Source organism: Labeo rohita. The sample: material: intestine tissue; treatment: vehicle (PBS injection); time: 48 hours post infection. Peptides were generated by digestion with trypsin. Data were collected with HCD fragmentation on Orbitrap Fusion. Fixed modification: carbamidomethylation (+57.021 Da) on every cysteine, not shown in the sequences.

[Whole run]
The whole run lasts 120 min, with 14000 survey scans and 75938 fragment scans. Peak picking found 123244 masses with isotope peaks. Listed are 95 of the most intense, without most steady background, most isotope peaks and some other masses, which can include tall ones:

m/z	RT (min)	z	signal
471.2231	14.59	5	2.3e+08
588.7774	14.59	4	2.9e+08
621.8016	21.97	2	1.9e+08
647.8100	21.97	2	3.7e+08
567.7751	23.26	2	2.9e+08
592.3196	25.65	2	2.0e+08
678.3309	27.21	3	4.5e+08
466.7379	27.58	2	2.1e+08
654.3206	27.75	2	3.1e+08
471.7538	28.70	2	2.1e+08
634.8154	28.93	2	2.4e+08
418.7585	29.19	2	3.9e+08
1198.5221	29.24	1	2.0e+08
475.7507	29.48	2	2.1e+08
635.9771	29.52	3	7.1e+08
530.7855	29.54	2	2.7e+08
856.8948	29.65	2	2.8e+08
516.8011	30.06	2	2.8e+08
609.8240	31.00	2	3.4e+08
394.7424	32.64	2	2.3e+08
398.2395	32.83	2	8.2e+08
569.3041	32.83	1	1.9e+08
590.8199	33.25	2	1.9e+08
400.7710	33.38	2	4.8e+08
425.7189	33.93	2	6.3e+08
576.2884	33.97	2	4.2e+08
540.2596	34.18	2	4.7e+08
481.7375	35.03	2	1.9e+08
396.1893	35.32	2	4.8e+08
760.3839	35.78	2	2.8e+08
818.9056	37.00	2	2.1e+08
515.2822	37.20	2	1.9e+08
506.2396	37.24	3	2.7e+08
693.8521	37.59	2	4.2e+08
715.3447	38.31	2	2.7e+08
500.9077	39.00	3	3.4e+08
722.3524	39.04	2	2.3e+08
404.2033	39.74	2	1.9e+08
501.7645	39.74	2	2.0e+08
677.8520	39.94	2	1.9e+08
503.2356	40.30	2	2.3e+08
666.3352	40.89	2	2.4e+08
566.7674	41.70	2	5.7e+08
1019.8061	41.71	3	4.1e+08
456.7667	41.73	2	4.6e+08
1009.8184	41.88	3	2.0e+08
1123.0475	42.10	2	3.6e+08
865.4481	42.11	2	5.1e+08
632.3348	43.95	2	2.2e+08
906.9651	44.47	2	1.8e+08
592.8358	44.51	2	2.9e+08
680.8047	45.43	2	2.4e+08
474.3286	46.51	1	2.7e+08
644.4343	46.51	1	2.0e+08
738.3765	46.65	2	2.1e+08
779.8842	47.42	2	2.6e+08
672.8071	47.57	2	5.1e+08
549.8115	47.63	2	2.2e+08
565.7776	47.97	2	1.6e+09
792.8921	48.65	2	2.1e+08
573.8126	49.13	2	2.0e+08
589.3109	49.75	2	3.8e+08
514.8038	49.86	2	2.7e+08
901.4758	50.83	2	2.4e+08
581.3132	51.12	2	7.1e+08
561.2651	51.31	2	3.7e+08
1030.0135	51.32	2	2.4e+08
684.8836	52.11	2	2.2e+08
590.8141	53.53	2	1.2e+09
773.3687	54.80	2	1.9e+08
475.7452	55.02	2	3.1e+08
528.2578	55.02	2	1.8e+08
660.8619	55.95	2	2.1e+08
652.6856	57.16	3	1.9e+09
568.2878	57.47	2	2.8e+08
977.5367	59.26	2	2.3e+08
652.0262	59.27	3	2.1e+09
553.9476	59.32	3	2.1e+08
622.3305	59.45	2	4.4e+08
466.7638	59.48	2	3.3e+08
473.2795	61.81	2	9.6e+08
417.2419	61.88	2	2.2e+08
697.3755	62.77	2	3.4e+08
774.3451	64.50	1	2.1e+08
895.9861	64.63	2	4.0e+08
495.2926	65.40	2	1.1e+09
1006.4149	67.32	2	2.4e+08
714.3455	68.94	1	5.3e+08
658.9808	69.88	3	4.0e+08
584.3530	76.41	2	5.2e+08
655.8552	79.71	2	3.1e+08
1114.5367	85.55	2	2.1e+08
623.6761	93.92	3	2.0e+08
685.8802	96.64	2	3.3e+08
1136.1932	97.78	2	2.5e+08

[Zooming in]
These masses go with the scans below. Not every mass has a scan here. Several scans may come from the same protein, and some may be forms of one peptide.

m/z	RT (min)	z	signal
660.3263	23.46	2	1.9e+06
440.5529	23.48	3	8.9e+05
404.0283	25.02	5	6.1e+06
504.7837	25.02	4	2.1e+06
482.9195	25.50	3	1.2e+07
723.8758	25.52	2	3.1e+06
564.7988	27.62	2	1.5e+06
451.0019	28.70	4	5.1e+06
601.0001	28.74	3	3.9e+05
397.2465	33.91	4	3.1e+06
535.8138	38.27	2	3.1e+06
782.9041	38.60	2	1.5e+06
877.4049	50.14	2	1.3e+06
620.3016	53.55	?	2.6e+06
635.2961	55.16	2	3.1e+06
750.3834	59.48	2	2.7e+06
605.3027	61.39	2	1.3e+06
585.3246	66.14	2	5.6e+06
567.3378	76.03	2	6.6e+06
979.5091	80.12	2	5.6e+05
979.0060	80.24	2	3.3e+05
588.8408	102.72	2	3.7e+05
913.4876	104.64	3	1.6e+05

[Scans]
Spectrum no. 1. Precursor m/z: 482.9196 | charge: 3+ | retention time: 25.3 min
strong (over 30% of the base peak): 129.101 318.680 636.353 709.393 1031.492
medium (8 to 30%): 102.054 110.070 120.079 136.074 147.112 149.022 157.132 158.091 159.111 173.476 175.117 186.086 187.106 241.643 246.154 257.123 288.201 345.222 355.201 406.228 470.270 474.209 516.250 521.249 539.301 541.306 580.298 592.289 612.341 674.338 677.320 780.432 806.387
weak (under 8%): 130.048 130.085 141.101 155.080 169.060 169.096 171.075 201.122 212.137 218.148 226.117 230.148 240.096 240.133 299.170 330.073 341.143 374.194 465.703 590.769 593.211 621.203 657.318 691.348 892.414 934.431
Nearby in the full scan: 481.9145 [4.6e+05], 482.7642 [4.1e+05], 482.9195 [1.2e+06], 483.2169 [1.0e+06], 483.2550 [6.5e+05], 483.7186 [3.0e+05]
Sequence: VSTKPQDVADSTAK, near certain, 99%
Annotated peaks:
| m/z | ion |
|---|---|
| 129.101 | y1-H2O |
| 1031.492 | y10 |
| 674.338 | y13++ |
| 516.250 | y10++ |
| 592.289 | y6 |
| 159.111 | a2 |
| 187.106 | b2 |
| 147.112 | y1 |
| 406.228 | y4 |
| 580.298 | y11++ |
| 806.387 | y8 |
| 521.249 | y5 |
| 130.085 | y1-NH3 |
| 691.348 | y7 |
| 341.143 | PQD internal |
| 934.431 | y9 |
| 169.096 | b2-H2O |
| 218.148 | y2 |
| 201.122 | y2-NH3 |

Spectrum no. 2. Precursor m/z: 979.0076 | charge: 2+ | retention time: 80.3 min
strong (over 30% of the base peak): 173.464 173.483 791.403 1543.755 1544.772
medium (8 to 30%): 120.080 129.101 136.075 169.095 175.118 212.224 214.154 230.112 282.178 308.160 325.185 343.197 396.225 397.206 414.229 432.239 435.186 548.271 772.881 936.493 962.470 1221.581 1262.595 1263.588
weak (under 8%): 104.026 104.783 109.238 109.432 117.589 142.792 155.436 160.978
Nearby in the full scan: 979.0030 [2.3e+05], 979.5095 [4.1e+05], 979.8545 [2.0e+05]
Sequence: QTLAPAIDIQDPYNLER, very likely, 90%
Annotated peaks:
| m/z | ion |
|---|---|
| 791.403 | y6 |
| 1543.755 | y13 |
| 1263.588 | y10 isotope |
| 230.112 | b2 |
| 1262.595 | y10 |
| 396.225 | b4-H2O |
| 136.075 | Y immonium |
| 325.185 | b3-H2O |
| 397.206 | b4-NH3 |
| 175.118 | y1 |
| 343.197 | b3 |
| 414.229 | b4 |
| 282.178 | LAP internal |

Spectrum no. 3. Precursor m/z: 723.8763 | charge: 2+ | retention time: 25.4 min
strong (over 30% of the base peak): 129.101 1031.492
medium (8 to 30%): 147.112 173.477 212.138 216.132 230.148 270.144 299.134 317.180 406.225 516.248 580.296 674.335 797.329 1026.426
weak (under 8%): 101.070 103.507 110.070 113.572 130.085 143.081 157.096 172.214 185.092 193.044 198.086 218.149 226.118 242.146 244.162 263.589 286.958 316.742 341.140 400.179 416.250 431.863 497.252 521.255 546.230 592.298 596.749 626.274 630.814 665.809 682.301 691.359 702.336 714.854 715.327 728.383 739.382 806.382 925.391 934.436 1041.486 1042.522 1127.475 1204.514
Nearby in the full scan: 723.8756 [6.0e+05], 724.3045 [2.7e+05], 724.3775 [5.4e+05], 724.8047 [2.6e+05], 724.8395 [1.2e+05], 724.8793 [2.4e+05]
The same neutral mass as scan 1, in a different charge state and at about the same time. Recurring here: scan 1's y6, y7, y8, y9, y10, y10++, y11++ and y13++.
Sequence: VSTKPQDVADSTAK, near certain, 99%
Annotated peaks:
| m/z | ion |
|---|---|
| 1031.492 | y10 |
| 129.101 | y1-H2O |
| 230.148 | TK internal |
| 212.138 | TK-H2O internal |
| 580.296 | y11++ |
| 674.335 | y13++ |
| 516.248 | y10++ |
| 270.144 | b3-H2O |
| 317.180 | STK internal |
| 406.225 | y4 |
| 147.112 | y1 |
| 218.149 | y2 |
| 806.382 | y8 |
| 630.814 | y12++ |
| 691.359 | y7 |
| 226.118 | PQ internal |
| 592.298 | y6 |
| 714.854 | parent-H2O++ |
| 521.255 | y5 |
| 626.274 | PQDVAD internal |
| 416.250 | b4 |
| 934.436 | y9 |
| 341.140 | PQD internal |
| 130.085 | y1-NH3 |
| 101.070 | Q immonium |

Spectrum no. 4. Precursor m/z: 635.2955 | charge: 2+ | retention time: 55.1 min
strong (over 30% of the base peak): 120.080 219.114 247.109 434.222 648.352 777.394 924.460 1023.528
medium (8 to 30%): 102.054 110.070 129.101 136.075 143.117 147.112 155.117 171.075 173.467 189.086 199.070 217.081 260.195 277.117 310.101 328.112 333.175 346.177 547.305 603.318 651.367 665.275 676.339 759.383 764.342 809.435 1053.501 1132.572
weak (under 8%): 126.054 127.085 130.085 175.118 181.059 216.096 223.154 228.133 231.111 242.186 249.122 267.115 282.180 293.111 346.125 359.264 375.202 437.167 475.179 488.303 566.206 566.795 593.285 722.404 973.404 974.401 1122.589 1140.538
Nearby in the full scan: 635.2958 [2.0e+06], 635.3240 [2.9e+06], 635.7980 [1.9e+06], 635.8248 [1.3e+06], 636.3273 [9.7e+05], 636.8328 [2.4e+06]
Sequence: ESEFETLTGEK, near certain, 99%
Annotated peaks:
| m/z | ion |
|---|---|
| 924.460 | y8 |
| 777.394 | y7 |
| 648.352 | y6 |
| 120.080 | F immonium |
| 434.222 | y4 |
| 199.070 | b2-H2O |
| 102.054 | a1 |
| 328.112 | b3-H2O |
| 147.112 | y1 |
| 333.175 | y3 |
| 189.086 | a2 |
| 547.305 | y5 |
| 129.101 | y1-H2O |
| 759.383 | y7-H2O |
| 1053.501 | y9 |
| 217.081 | b2 |
| 277.117 | EF internal |
| 130.085 | y1-NH3 |
| 249.122 | EF-CO internal |
| 475.179 | b4-H2O |
| 1140.538 | y10 |
| 346.125 | b3 |
Likely also present: M[Oxidation]VVDSAYEVIK, 2+, precursor 635.32. Ions: b2 247.109, y2 260.195, b3 346.177, y3 359.264, y4 488.303, y5 651.367, y6 722.404, y7 809.435, y9 1023.528

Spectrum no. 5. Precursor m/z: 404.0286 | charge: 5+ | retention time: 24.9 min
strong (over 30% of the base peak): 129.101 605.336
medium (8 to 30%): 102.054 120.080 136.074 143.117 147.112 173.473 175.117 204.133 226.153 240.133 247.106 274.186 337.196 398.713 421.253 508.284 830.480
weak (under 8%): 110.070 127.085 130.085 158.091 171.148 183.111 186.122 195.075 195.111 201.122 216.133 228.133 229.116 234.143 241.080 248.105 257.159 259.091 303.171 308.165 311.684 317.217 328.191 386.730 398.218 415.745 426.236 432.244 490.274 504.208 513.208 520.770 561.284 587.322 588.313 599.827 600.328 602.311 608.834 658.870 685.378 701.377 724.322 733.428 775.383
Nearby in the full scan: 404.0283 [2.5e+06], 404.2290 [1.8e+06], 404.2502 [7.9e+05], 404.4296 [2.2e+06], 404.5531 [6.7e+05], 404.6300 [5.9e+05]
Sequence: SKKEEVVEEKPKPSFVR, near certain, 99%
Annotated peaks:
| m/z | ion |
|---|---|
| 605.336 | y5 |
| 175.117 | y1 |
| 830.480 | y7 |
| 508.284 | y4 |
| 274.186 | y2 |
| 102.054 | E immonium |
| 421.253 | y3 |
| 120.080 | F immonium |
| 303.171 | y5++ |
| 701.377 | b6 |
| 490.274 | y4-H2O |
| 587.322 | y5-H2O |
| 216.133 | b2 |
| 602.311 | b5 |
| 257.159 | y2-NH3 |
| 608.834 | y10++ |
| 600.328 | y10-H2O++ isotope |
| 588.313 | y5-NH3 |
| 733.428 | y6 |
| 228.133 | b4-H2O++ |
| 599.827 | y10-H2O++ |
| 415.745 | y7++ |
| 158.091 | y1-NH3 |

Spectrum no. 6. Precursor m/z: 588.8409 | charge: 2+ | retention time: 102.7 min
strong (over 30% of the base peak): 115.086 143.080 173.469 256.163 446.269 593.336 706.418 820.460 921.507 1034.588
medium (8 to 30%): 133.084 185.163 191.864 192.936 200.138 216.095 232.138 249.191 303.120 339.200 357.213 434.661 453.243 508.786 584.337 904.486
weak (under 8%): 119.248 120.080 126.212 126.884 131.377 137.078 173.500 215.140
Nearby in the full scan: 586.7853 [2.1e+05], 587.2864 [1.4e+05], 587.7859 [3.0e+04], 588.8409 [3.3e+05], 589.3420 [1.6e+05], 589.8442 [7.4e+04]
Sequence: [Carbamyl]-VLTNIFTIGR, very likely, 85%
Annotated peaks:
| m/z | ion |
|---|---|
| 593.336 | y5 |
| 921.507 | y8 |
| 820.460 | y7 |
| 115.086 | a1 |
| 143.080 | b1 |
| 706.418 | y6 |
| 1034.588 | y9 |
| 256.163 | b2 |
| 446.269 | y4 |
| 232.138 | y2 |
| 904.486 | y8-NH3 |
| 339.200 | b3-H2O |
| 453.243 | b4-H2O |
| 357.213 | b3 |
| 584.337 | b5 |
| 216.095 | TN internal |
| 120.080 | F immonium |

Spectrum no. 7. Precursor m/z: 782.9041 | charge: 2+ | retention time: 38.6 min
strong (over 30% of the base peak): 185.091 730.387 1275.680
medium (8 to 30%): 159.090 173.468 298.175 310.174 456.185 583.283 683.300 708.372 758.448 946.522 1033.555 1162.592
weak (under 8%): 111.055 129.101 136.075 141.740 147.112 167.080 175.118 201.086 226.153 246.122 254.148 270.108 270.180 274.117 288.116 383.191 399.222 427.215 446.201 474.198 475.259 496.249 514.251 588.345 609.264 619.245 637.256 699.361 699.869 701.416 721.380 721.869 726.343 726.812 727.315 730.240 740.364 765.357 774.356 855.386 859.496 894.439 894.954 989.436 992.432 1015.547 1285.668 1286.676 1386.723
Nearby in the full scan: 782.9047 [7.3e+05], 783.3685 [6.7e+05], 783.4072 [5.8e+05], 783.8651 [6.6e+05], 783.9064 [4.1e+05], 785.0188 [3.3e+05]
Sequence: none found

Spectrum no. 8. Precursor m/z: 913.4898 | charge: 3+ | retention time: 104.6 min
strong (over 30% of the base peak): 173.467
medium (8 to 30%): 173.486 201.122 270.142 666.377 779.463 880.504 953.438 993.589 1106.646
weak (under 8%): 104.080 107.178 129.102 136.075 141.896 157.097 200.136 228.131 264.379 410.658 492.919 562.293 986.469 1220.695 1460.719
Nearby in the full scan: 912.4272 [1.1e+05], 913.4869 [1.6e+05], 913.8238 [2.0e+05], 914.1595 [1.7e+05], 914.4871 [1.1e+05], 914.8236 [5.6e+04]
Sequence: VTSVTEMVDENTLVNILTLGSLVYK, toss-up, 60%
Annotated peaks:
| m/z | ion |
|---|---|
| 880.504 | y8 |
| 666.377 | y6 |
| 993.589 | y9 |
| 201.122 | b2 |
| 779.463 | y7 |
| 270.142 | b3-H2O |
| 129.102 | y1-H2O |
| 136.075 | Y immonium |

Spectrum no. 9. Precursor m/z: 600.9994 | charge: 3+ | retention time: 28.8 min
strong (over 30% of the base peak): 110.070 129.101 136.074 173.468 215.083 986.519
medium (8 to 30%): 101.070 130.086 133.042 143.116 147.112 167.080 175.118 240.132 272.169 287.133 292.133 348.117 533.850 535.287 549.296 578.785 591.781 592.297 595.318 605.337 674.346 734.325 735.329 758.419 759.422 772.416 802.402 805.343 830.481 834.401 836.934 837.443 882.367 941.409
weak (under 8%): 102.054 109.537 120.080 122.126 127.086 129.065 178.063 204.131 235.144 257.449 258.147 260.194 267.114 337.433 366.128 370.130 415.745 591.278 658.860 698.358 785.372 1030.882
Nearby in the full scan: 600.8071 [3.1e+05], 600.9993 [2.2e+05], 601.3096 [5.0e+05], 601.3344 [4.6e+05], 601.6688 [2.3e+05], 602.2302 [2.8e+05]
Against scan 5, this peptide measures about 215.13 Da lighter. The peaks in common include that scan's y1, y5, y7 and y7++.
Sequence: KEEVVEEKPKPSFVR, very likely, 90%
Annotated peaks:
| m/z | ion |
|---|---|
| 830.481 | y7 |
| 837.443 | y14++ isotope |
| 605.337 | y5 |
| 595.318 | parent-NH3+++ |
| 836.934 | y14++ |
| 240.132 | b2-H2O |
| 175.118 | y1 |
| 772.416 | y13++ |
| 415.745 | y7++ |
| 258.147 | b2 |
| 102.054 | E immonium |
| 120.080 | F immonium |

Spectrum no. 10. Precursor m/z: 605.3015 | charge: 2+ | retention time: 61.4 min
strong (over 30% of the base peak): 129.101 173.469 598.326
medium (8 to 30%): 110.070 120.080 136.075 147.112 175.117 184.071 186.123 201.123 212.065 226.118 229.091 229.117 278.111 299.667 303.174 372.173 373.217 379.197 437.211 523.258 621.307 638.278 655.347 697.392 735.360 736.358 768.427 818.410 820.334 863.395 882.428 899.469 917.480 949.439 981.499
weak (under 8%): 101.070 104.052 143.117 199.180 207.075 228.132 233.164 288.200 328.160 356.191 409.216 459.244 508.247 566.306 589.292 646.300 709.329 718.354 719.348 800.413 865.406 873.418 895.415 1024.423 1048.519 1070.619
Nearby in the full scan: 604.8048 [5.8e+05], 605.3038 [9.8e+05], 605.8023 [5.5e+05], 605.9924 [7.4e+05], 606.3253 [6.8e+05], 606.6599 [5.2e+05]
Sequence: NNVFNLETMK, near certain, 99%
Annotated peaks:
| m/z | ion |
|---|---|
| 129.101 | y1-H2O |
| 882.428 | y7 |
| 120.080 | F immonium |
| 229.091 | b2 |
| 735.360 | y6 |
| 147.112 | y1 |
| 212.065 | b2-NH3 |
| 981.499 | y8 |
| 379.197 | y3 |
| 104.052 | M immonium |
| 508.247 | y4 |
| 328.160 | b3 |
| 865.406 | y7-NH3 |
Likely also present: FVHTVAYVMAVPQPTR, 3+, precursor 605.99. Ions: y1 175.117, y3 373.217, y5 598.326, b6 655.347, y6 697.392, y7 768.427, b7 818.410, y8 899.469, b8 917.480, b9 1048.519

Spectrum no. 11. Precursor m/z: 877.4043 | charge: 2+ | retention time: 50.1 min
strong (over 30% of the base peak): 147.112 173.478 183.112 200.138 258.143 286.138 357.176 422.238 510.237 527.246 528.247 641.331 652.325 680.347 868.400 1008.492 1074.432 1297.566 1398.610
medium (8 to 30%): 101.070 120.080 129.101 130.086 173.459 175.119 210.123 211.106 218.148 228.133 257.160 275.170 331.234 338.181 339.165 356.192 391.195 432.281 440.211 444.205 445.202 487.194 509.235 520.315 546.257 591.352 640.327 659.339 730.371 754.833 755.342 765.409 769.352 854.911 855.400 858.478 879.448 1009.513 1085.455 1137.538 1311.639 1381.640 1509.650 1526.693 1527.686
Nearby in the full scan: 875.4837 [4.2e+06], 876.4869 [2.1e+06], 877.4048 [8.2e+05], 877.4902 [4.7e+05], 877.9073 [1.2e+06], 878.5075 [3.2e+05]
Sequence: QVQTCEENLTEFQK, near certain, 99%
Annotated peaks:
| m/z | ion |
|---|---|
| 357.176 | ENL internal |
| 200.138 | a2 |
| 868.400 | parent-H2O++ |
| 1398.610 | y11 |
| 1297.566 | y10 |
| 652.325 | y5 |
| 258.143 | y2-NH3 |
| 422.238 | y3 |
| 147.112 | y1 |
| 1008.492 | y8 |
| 228.133 | b2 |
| 1137.538 | y9 |
| 339.165 | b3-NH3 |
| 129.101 | y1-H2O |
| 440.211 | b4-NH3 |
| 338.181 | b3-H2O |
| 101.070 | a1 |
| 879.448 | y7 |
| 356.192 | b3 |
| 1509.650 | y12-NH3 |
| 754.833 | y12-H2O++ |
| 275.170 | y2 |
| 211.106 | b2-NH3 |
| 765.409 | y6 |
| 120.080 | F immonium |
| 257.160 | y2-H2O |
| 210.123 | b2-H2O |
| 1085.455 | b9-NH3 |
| 130.086 | y1-NH3 |

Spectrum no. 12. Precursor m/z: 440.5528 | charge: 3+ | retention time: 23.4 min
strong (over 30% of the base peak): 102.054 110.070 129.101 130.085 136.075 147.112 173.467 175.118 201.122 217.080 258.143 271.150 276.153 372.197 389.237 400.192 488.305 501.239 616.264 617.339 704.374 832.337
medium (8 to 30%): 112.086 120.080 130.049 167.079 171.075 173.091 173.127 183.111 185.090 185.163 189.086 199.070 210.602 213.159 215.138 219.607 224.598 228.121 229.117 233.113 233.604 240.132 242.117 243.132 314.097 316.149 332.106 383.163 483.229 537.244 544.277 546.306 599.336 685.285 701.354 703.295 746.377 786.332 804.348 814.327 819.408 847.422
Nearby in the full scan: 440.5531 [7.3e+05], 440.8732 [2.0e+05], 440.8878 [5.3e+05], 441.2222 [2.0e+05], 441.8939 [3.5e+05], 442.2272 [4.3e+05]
Sequence: RNETDSEVLEK, near certain, 99%
Annotated peaks:
| m/z | ion |
|---|---|
| 616.264 | b5 |
| 400.192 | b3 |
| 201.122 | EV-CO internal |
| 271.150 | b2 |
| 276.153 | y2 |
| 389.237 | y3 |
| 147.112 | y1 |
| 488.305 | y4 |
| 129.101 | y1-H2O |
| 258.143 | y2-H2O |
| 372.197 | a3 |
| 102.054 | E immonium |
| 130.085 | y1-NH3 |
| 832.337 | b7 |
| 217.080 | TD internal |
| 501.239 | b4 |
| 704.374 | y6 |
| 703.295 | b6 |
| 814.327 | b7-H2O |
| 199.070 | TD-H2O internal |
| 685.285 | b6-H2O |
| 483.229 | b4-H2O |
| 215.138 | LE-CO internal |
| 242.117 | b4-H2O++ |
| 316.149 | SEV internal |
| 819.408 | y7 |
| 189.086 | TD-CO internal |
| 243.132 | LE internal |
| 213.159 | VL internal |
| 229.117 | EV internal |
| 804.348 | a7 |
| 185.163 | VL-CO internal |
| 314.097 | DSE-H2O internal |
| 332.106 | DSE internal |
| 599.336 | y5-H2O |
| 112.086 | R-NH3 immonium |
| 383.163 | b3-NH3 |

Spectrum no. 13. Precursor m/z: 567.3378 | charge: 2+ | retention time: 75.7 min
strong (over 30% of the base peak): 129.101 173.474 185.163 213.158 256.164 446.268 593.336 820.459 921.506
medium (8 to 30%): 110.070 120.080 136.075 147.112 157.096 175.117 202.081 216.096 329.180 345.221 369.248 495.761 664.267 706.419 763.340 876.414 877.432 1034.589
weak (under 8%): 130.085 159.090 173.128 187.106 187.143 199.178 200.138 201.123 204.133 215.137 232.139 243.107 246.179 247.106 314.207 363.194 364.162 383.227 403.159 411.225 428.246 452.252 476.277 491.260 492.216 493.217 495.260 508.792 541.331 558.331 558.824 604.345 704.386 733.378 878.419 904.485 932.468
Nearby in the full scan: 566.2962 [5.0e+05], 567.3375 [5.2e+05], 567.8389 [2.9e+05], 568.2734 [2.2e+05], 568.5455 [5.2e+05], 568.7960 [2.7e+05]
Relative to scan 6, this peptide measures about 43.01 Da lighter. Recurring here: scan 6's y2, y4, y5, y6, y7, y8 and y9. Shifted by that mass: scan 6's b2 to 213.158, b3 to 314.207, b5 to 541.331.
Sequence: VLTNIFTIGR, near certain, 99%
Annotated peaks:
| m/z | ion |
|---|---|
| 921.506 | y8 |
| 593.336 | y5 |
| 185.163 | a2 |
| 213.158 | b2 |
| 446.268 | y4 |
| 820.459 | y7 |
| 706.419 | y6 |
| 120.080 | F immonium |
| 216.096 | TN internal |
| 175.117 | y1 |
| 329.180 | LTN internal |
| 345.221 | y3 |
| 1034.589 | y9 |
| 232.139 | y2 |
| 904.485 | y8-NH3 |
| 558.824 | parent-NH3++ |
| 215.137 | LT internal |
| 508.792 | y9-H2O++ |
| 558.331 | parent-H2O++ |
| 541.331 | b5 |
| 452.252 | y8-H2O++ |
| 428.246 | b4 |
| 187.143 | LT-CO internal |
| 314.207 | b3 |

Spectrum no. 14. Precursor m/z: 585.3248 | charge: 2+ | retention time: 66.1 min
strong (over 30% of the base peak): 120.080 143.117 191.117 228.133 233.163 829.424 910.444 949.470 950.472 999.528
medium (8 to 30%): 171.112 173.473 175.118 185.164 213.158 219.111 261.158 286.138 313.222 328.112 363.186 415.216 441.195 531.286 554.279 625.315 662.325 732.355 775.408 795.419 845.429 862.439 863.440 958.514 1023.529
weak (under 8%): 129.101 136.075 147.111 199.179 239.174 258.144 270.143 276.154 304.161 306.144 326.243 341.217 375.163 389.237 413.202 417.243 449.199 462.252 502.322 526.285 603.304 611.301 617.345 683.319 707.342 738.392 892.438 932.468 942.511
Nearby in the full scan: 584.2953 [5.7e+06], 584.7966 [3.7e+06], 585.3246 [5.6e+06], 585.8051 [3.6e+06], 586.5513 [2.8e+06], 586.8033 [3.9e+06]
Sequence: AVGLPDDLIEK, near certain, 99%
Annotated peaks:
| m/z | ion |
|---|---|
| 829.424 | y7 |
| 228.133 | b3 |
| 143.117 | a2 |
| 999.528 | y9 |
| 171.112 | b2 |
| 313.222 | a4 |
| 441.195 | LPDD internal |
| 415.216 | y7++ |
| 328.112 | PDD internal |
| 1023.529 | b10 |
| 554.279 | PDDLI internal |
| 389.237 | y3 |
| 147.111 | y1 |
| 617.345 | y5 |
| 129.101 | y1-H2O |
| 276.154 | y2 |
| 683.319 | PDDLIE internal |
| 502.322 | y4 |
| 258.144 | y2-H2O |
| 341.217 | b4 |
| 942.511 | y8 |
Likely also present: AFSSLMNLER, 2+, precursor 584.30. Ions: y1 175.118, b2 219.111, y2 304.161, b3 306.144, y3 417.243, y4 531.286, y5 662.325, y6 775.408, y7 862.439, y8 949.470

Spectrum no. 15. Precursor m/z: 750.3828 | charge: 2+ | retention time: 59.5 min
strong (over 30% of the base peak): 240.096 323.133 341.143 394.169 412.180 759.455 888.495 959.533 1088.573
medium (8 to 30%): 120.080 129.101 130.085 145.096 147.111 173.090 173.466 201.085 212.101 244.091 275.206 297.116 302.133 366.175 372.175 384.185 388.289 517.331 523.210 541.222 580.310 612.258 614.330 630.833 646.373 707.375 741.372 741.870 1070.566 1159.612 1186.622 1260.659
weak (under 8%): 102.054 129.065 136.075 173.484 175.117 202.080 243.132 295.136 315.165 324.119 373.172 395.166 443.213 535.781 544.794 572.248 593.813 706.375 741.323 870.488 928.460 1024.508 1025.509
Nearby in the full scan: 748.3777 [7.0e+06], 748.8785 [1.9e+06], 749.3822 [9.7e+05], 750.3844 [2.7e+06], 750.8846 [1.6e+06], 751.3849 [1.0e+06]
Sequence: [Gln->pyro-Glu]-QQTAEAELEELKK, near certain, 99%
Annotated peaks:
| m/z | ion |
|---|---|
| 959.533 | y8 |
| 341.143 | b3 |
| 1088.573 | y9 |
| 412.180 | b4 |
| 394.169 | b4-H2O |
| 323.133 | b3-H2O |
| 888.495 | y7 |
| 240.096 | b2 |
| 759.455 | y6 |
| 1159.612 | y10 |
| 541.222 | b5 |
| 129.101 | y1-H2O |
| 147.111 | y1 |
| 275.206 | y2 |
| 646.373 | y5 |
| 630.833 | y11++ |
| 173.090 | TA internal |
| 302.133 | TAE internal |
| 580.310 | y10++ |
| 201.085 | AE internal |
| 517.331 | y4 |
| 612.258 | b6 |
| 741.870 | parent-NH3++ |
| 388.289 | y3 |
| 1070.566 | y9-H2O |
| 523.210 | b5-H2O |
| 1260.659 | y11 |
| 145.096 | TA-CO internal |
| 212.101 | a2 |
| 384.185 | a4 |
| 741.372 | parent-H2O++ |
| 130.085 | y1-NH3 |
| 372.175 | ELE internal |
| 544.794 | y9++ |
| 324.119 | b3-NH3 |
| 870.488 | y7-H2O |
| 535.781 | y9-H2O++ |
| 243.132 | EL internal |
| 443.213 | EAEL internal |
| 102.054 | E immonium |

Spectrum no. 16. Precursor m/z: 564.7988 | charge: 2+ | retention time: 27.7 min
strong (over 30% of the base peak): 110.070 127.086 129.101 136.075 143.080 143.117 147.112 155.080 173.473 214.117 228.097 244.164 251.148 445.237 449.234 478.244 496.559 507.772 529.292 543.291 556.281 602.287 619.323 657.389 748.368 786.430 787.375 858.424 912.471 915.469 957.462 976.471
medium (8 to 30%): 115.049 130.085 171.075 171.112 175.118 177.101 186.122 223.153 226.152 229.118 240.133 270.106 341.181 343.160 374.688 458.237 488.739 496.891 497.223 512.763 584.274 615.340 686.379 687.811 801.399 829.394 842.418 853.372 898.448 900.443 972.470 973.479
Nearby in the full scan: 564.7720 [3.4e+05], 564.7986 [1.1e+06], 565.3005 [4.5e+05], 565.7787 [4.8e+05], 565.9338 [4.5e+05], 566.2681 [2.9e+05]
Sequence: [Carbamyl]-AVEEKPSTPK, very likely, 90%
Annotated peaks:
| m/z | ion |
|---|---|
| 129.101 | y1-H2O |
| 915.469 | y8 |
| 244.164 | y2 |
| 529.292 | y5 |
| 556.281 | parent-NH3++ |
| 786.430 | y7 |
| 507.772 | y9++ |
| 147.112 | y1 |
| 214.117 | b2 |
| 657.389 | y6 |
| 449.234 | y8-H2O++ |
| 343.160 | b3 |
| 186.122 | a2 |
| 458.237 | y8++ |
| 130.085 | y1-NH3 |
| 115.049 | b1 |
| 898.448 | y8-NH3 |
| 226.152 | y2-H2O |

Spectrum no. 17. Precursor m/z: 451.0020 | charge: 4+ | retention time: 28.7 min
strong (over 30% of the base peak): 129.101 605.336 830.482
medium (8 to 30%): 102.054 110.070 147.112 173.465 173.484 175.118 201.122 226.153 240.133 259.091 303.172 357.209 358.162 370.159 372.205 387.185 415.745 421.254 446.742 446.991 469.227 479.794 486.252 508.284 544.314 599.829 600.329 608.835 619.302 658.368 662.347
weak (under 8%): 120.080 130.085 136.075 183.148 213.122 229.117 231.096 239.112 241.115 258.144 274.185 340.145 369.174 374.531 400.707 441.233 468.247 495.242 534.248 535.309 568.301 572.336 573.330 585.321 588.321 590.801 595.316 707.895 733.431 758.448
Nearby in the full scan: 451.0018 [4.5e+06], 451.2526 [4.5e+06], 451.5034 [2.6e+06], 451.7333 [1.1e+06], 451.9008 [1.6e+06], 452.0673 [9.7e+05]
Same neutral mass as scan 9, in a different charge state and at about the same time. Shared peaks include scan 9's b2, y1, y5, y7 and y7++.
Sequence: KEEVVEEKPKPSFVR, near certain, 99%
Annotated peaks:
| m/z | ion |
|---|---|
| 605.336 | y5 |
| 830.482 | y7 |
| 226.153 | KP internal |
| 608.835 | y10++ |
| 486.252 | b4 |
| 508.284 | y4 |
| 240.133 | b2-H2O |
| 658.368 | y11++ |
| 175.118 | y1 |
| 446.742 | parent-NH3++++ |
| 469.227 | b4-NH3 |
| 600.329 | y10-H2O++ isotope |
| 303.172 | y5++ |
| 102.054 | E immonium |
| 599.829 | y10-H2O++ |
| 259.091 | EE internal |
| 479.794 | y8++ |
| 415.745 | y7++ |
| 544.314 | y9++ |
| 387.185 | b3 |
| 370.159 | b3-NH3 |
| 421.254 | y3 |
| 446.991 | parent-NH3++++ isotope |
| 201.122 | EV-CO internal |
| 585.321 | b5 |
| 258.144 | b2 |
| 229.117 | EV internal |
| 274.185 | y2 |
| 231.096 | EE-CO internal |
| 120.080 | F immonium |
| 733.431 | y6 |
| 241.115 | b2-NH3 |
| 369.174 | b3-H2O |
| 468.247 | b4-H2O |
| 707.895 | y12++ |
| 535.309 | y9-H2O++ |

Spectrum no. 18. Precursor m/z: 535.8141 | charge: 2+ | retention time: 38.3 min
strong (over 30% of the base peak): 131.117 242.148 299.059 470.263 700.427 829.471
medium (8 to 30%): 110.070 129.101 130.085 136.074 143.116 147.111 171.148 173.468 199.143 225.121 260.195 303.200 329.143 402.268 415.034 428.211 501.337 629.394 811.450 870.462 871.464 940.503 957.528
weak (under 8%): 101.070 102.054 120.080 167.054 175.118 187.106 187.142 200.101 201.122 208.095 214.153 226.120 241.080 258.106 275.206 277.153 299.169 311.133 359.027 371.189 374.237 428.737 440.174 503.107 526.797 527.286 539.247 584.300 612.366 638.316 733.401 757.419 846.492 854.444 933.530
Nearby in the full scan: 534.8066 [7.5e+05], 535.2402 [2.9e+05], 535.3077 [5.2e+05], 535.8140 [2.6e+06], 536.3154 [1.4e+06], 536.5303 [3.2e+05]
Sequence: IQEAQVVGVK, near certain, 99%
Annotated peaks:
| m/z | ion |
|---|---|
| 829.471 | y8 |
| 242.148 | b2 |
| 700.427 | y7 |
| 470.263 | y9-H2O++ |
| 303.200 | y3 |
| 129.101 | y1-H2O |
| 940.503 | y9-NH3 |
| 147.111 | y1 |
| 171.148 | VV-CO internal |
| 402.268 | y4 |
| 225.121 | b2-NH3 |
| 957.528 | y9 |
| 329.143 | QEA internal |
| 501.337 | y5 |
| 130.085 | y1-NH3 |
| 629.394 | y6 |
| 428.211 | EAQV internal |
| 199.143 | VV internal |
| 101.070 | Q immonium |
| 371.189 | b3 |
| 258.106 | QE internal |
| 200.101 | AQ internal |
| 311.133 | QEA-H2O internal |
| 214.153 | a2 |
| 612.366 | y6-NH3 |
| 102.054 | E immonium |
| 299.169 | AQV internal |

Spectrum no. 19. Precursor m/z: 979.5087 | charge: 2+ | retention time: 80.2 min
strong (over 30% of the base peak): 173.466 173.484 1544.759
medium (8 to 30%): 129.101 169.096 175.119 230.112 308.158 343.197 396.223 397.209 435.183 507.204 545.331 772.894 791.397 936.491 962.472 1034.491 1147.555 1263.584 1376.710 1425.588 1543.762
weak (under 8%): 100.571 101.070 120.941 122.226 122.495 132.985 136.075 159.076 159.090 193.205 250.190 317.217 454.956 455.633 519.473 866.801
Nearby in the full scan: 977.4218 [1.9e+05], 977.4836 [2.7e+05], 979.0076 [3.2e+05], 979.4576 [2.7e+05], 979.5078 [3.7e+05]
Sequence: QTLAPAIDIQDPYNLER via the M+1 peak, very likely, 90%
Annotated peaks:
| m/z | ion |
|---|---|
| 1544.759 | y13 isotope |
| 791.397 | y6 |
| 1543.762 | y13 |
| 396.223 | b4-H2O |
| 230.112 | b2 |
| 175.119 | y1 |
| 397.209 | b4-NH3 |
| 1147.555 | y9 |
| 343.197 | b3 |
| 1034.491 | y8 |
| 101.070 | a1 |
| 136.075 | Y immonium |

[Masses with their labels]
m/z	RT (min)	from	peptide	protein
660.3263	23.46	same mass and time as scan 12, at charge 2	RNETDSEVLEK	Troponin cardiac muscle isoforms-like protein (A0A498P2N6)
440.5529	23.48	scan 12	RNETDSEVLEK	Troponin cardiac muscle isoforms-like protein (A0A498P2N6)
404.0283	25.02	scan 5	SKKEEVVEEKPKPSFVR	Troponin cardiac muscle isoforms-like protein (A0A498P2N6)
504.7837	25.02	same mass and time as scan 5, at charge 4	SKKEEVVEEKPKPSFVR	Troponin cardiac muscle isoforms-like protein (A0A498P2N6)
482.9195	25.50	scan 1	VSTKPQDVADSTAK	Troponin cardiac muscle isoforms-like protein (A0A498P2N6)
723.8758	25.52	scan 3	VSTKPQDVADSTAK	Troponin cardiac muscle isoforms-like protein (A0A498P2N6)
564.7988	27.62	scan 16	[Carbamyl]-AVEEKPSTPK	Troponin cardiac muscle isoforms-like protein (A0A498P2N6)
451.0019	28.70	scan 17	KEEVVEEKPKPSFVR	Troponin cardiac muscle isoforms-like protein (A0A498P2N6)
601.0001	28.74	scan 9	KEEVVEEKPKPSFVR	Troponin cardiac muscle isoforms-like protein (A0A498P2N6)
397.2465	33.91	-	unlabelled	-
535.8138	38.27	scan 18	IQEAQVVGVK	Acyl-synthetase family member mitochondrial (A0A498LNB8)
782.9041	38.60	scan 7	unlabelled	-
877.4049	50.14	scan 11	QVQTCEENLTEFQK	Olfactomedin-4-like protein (A0A498MKL1)
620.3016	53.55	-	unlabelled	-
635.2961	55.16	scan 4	ESEFETLTGEK	Fatty acid binding 1 (A0A498NEM5)
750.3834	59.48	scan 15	[Gln->pyro-Glu]-QQTAEAELEELKK	Troponin cardiac muscle isoforms-like protein (A0A498P2N6)
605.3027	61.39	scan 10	NNVFNLETMK	Olfactomedin-4-like protein (A0A498MKL1)
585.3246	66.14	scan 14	AVGLPDDLIEK	Fatty acid binding 1 (A0A498NEM5)
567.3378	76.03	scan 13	VLTNIFTIGR	Fatty acid binding 1 (A0A498NEM5)
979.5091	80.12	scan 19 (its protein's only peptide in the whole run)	QTLAPAIDIQDPYNLER via the M+1 peak	Threonine synthase-like 2 (A0A498LSH5) (rests on one peptide)
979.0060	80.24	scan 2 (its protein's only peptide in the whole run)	QTLAPAIDIQDPYNLER	Threonine synthase-like 2 (A0A498LSH5) (rests on one peptide)
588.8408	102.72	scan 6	[Carbamyl]-VLTNIFTIGR	Fatty acid binding 1 (A0A498NEM5)
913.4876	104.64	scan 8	VTSVTEMVDENTLVNILTLGSLVYK (uncertain)	Fatty acid binding 1 (A0A498NEM5), if the peptide is right

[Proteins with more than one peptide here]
- Scans 1, 3, 5, 9, 12, 15, 16 and 17: 6 peptides of Troponin cardiac muscle isoforms-like protein (ROHU_001063, A0A498P2N6). These scans cover residues 229-238, 275-291, 296-309, 380-390 and 395-407 of its 709 residues.
- Scans 4, 6, 13 and 14: 3 peptides of Fatty acid binding 1 (ROHU_019238, A0A498NEM5). These scans cover residues 21-31 and 58-78 of its 128 residues. Scan 8 may belong here too.
- Scans 10 and 11: 2 peptides of Olfactomedin-4-like protein (ROHU_023802, A0A498MKL1). These scans cover residues 50-63 and 149-158 of its 449 residues.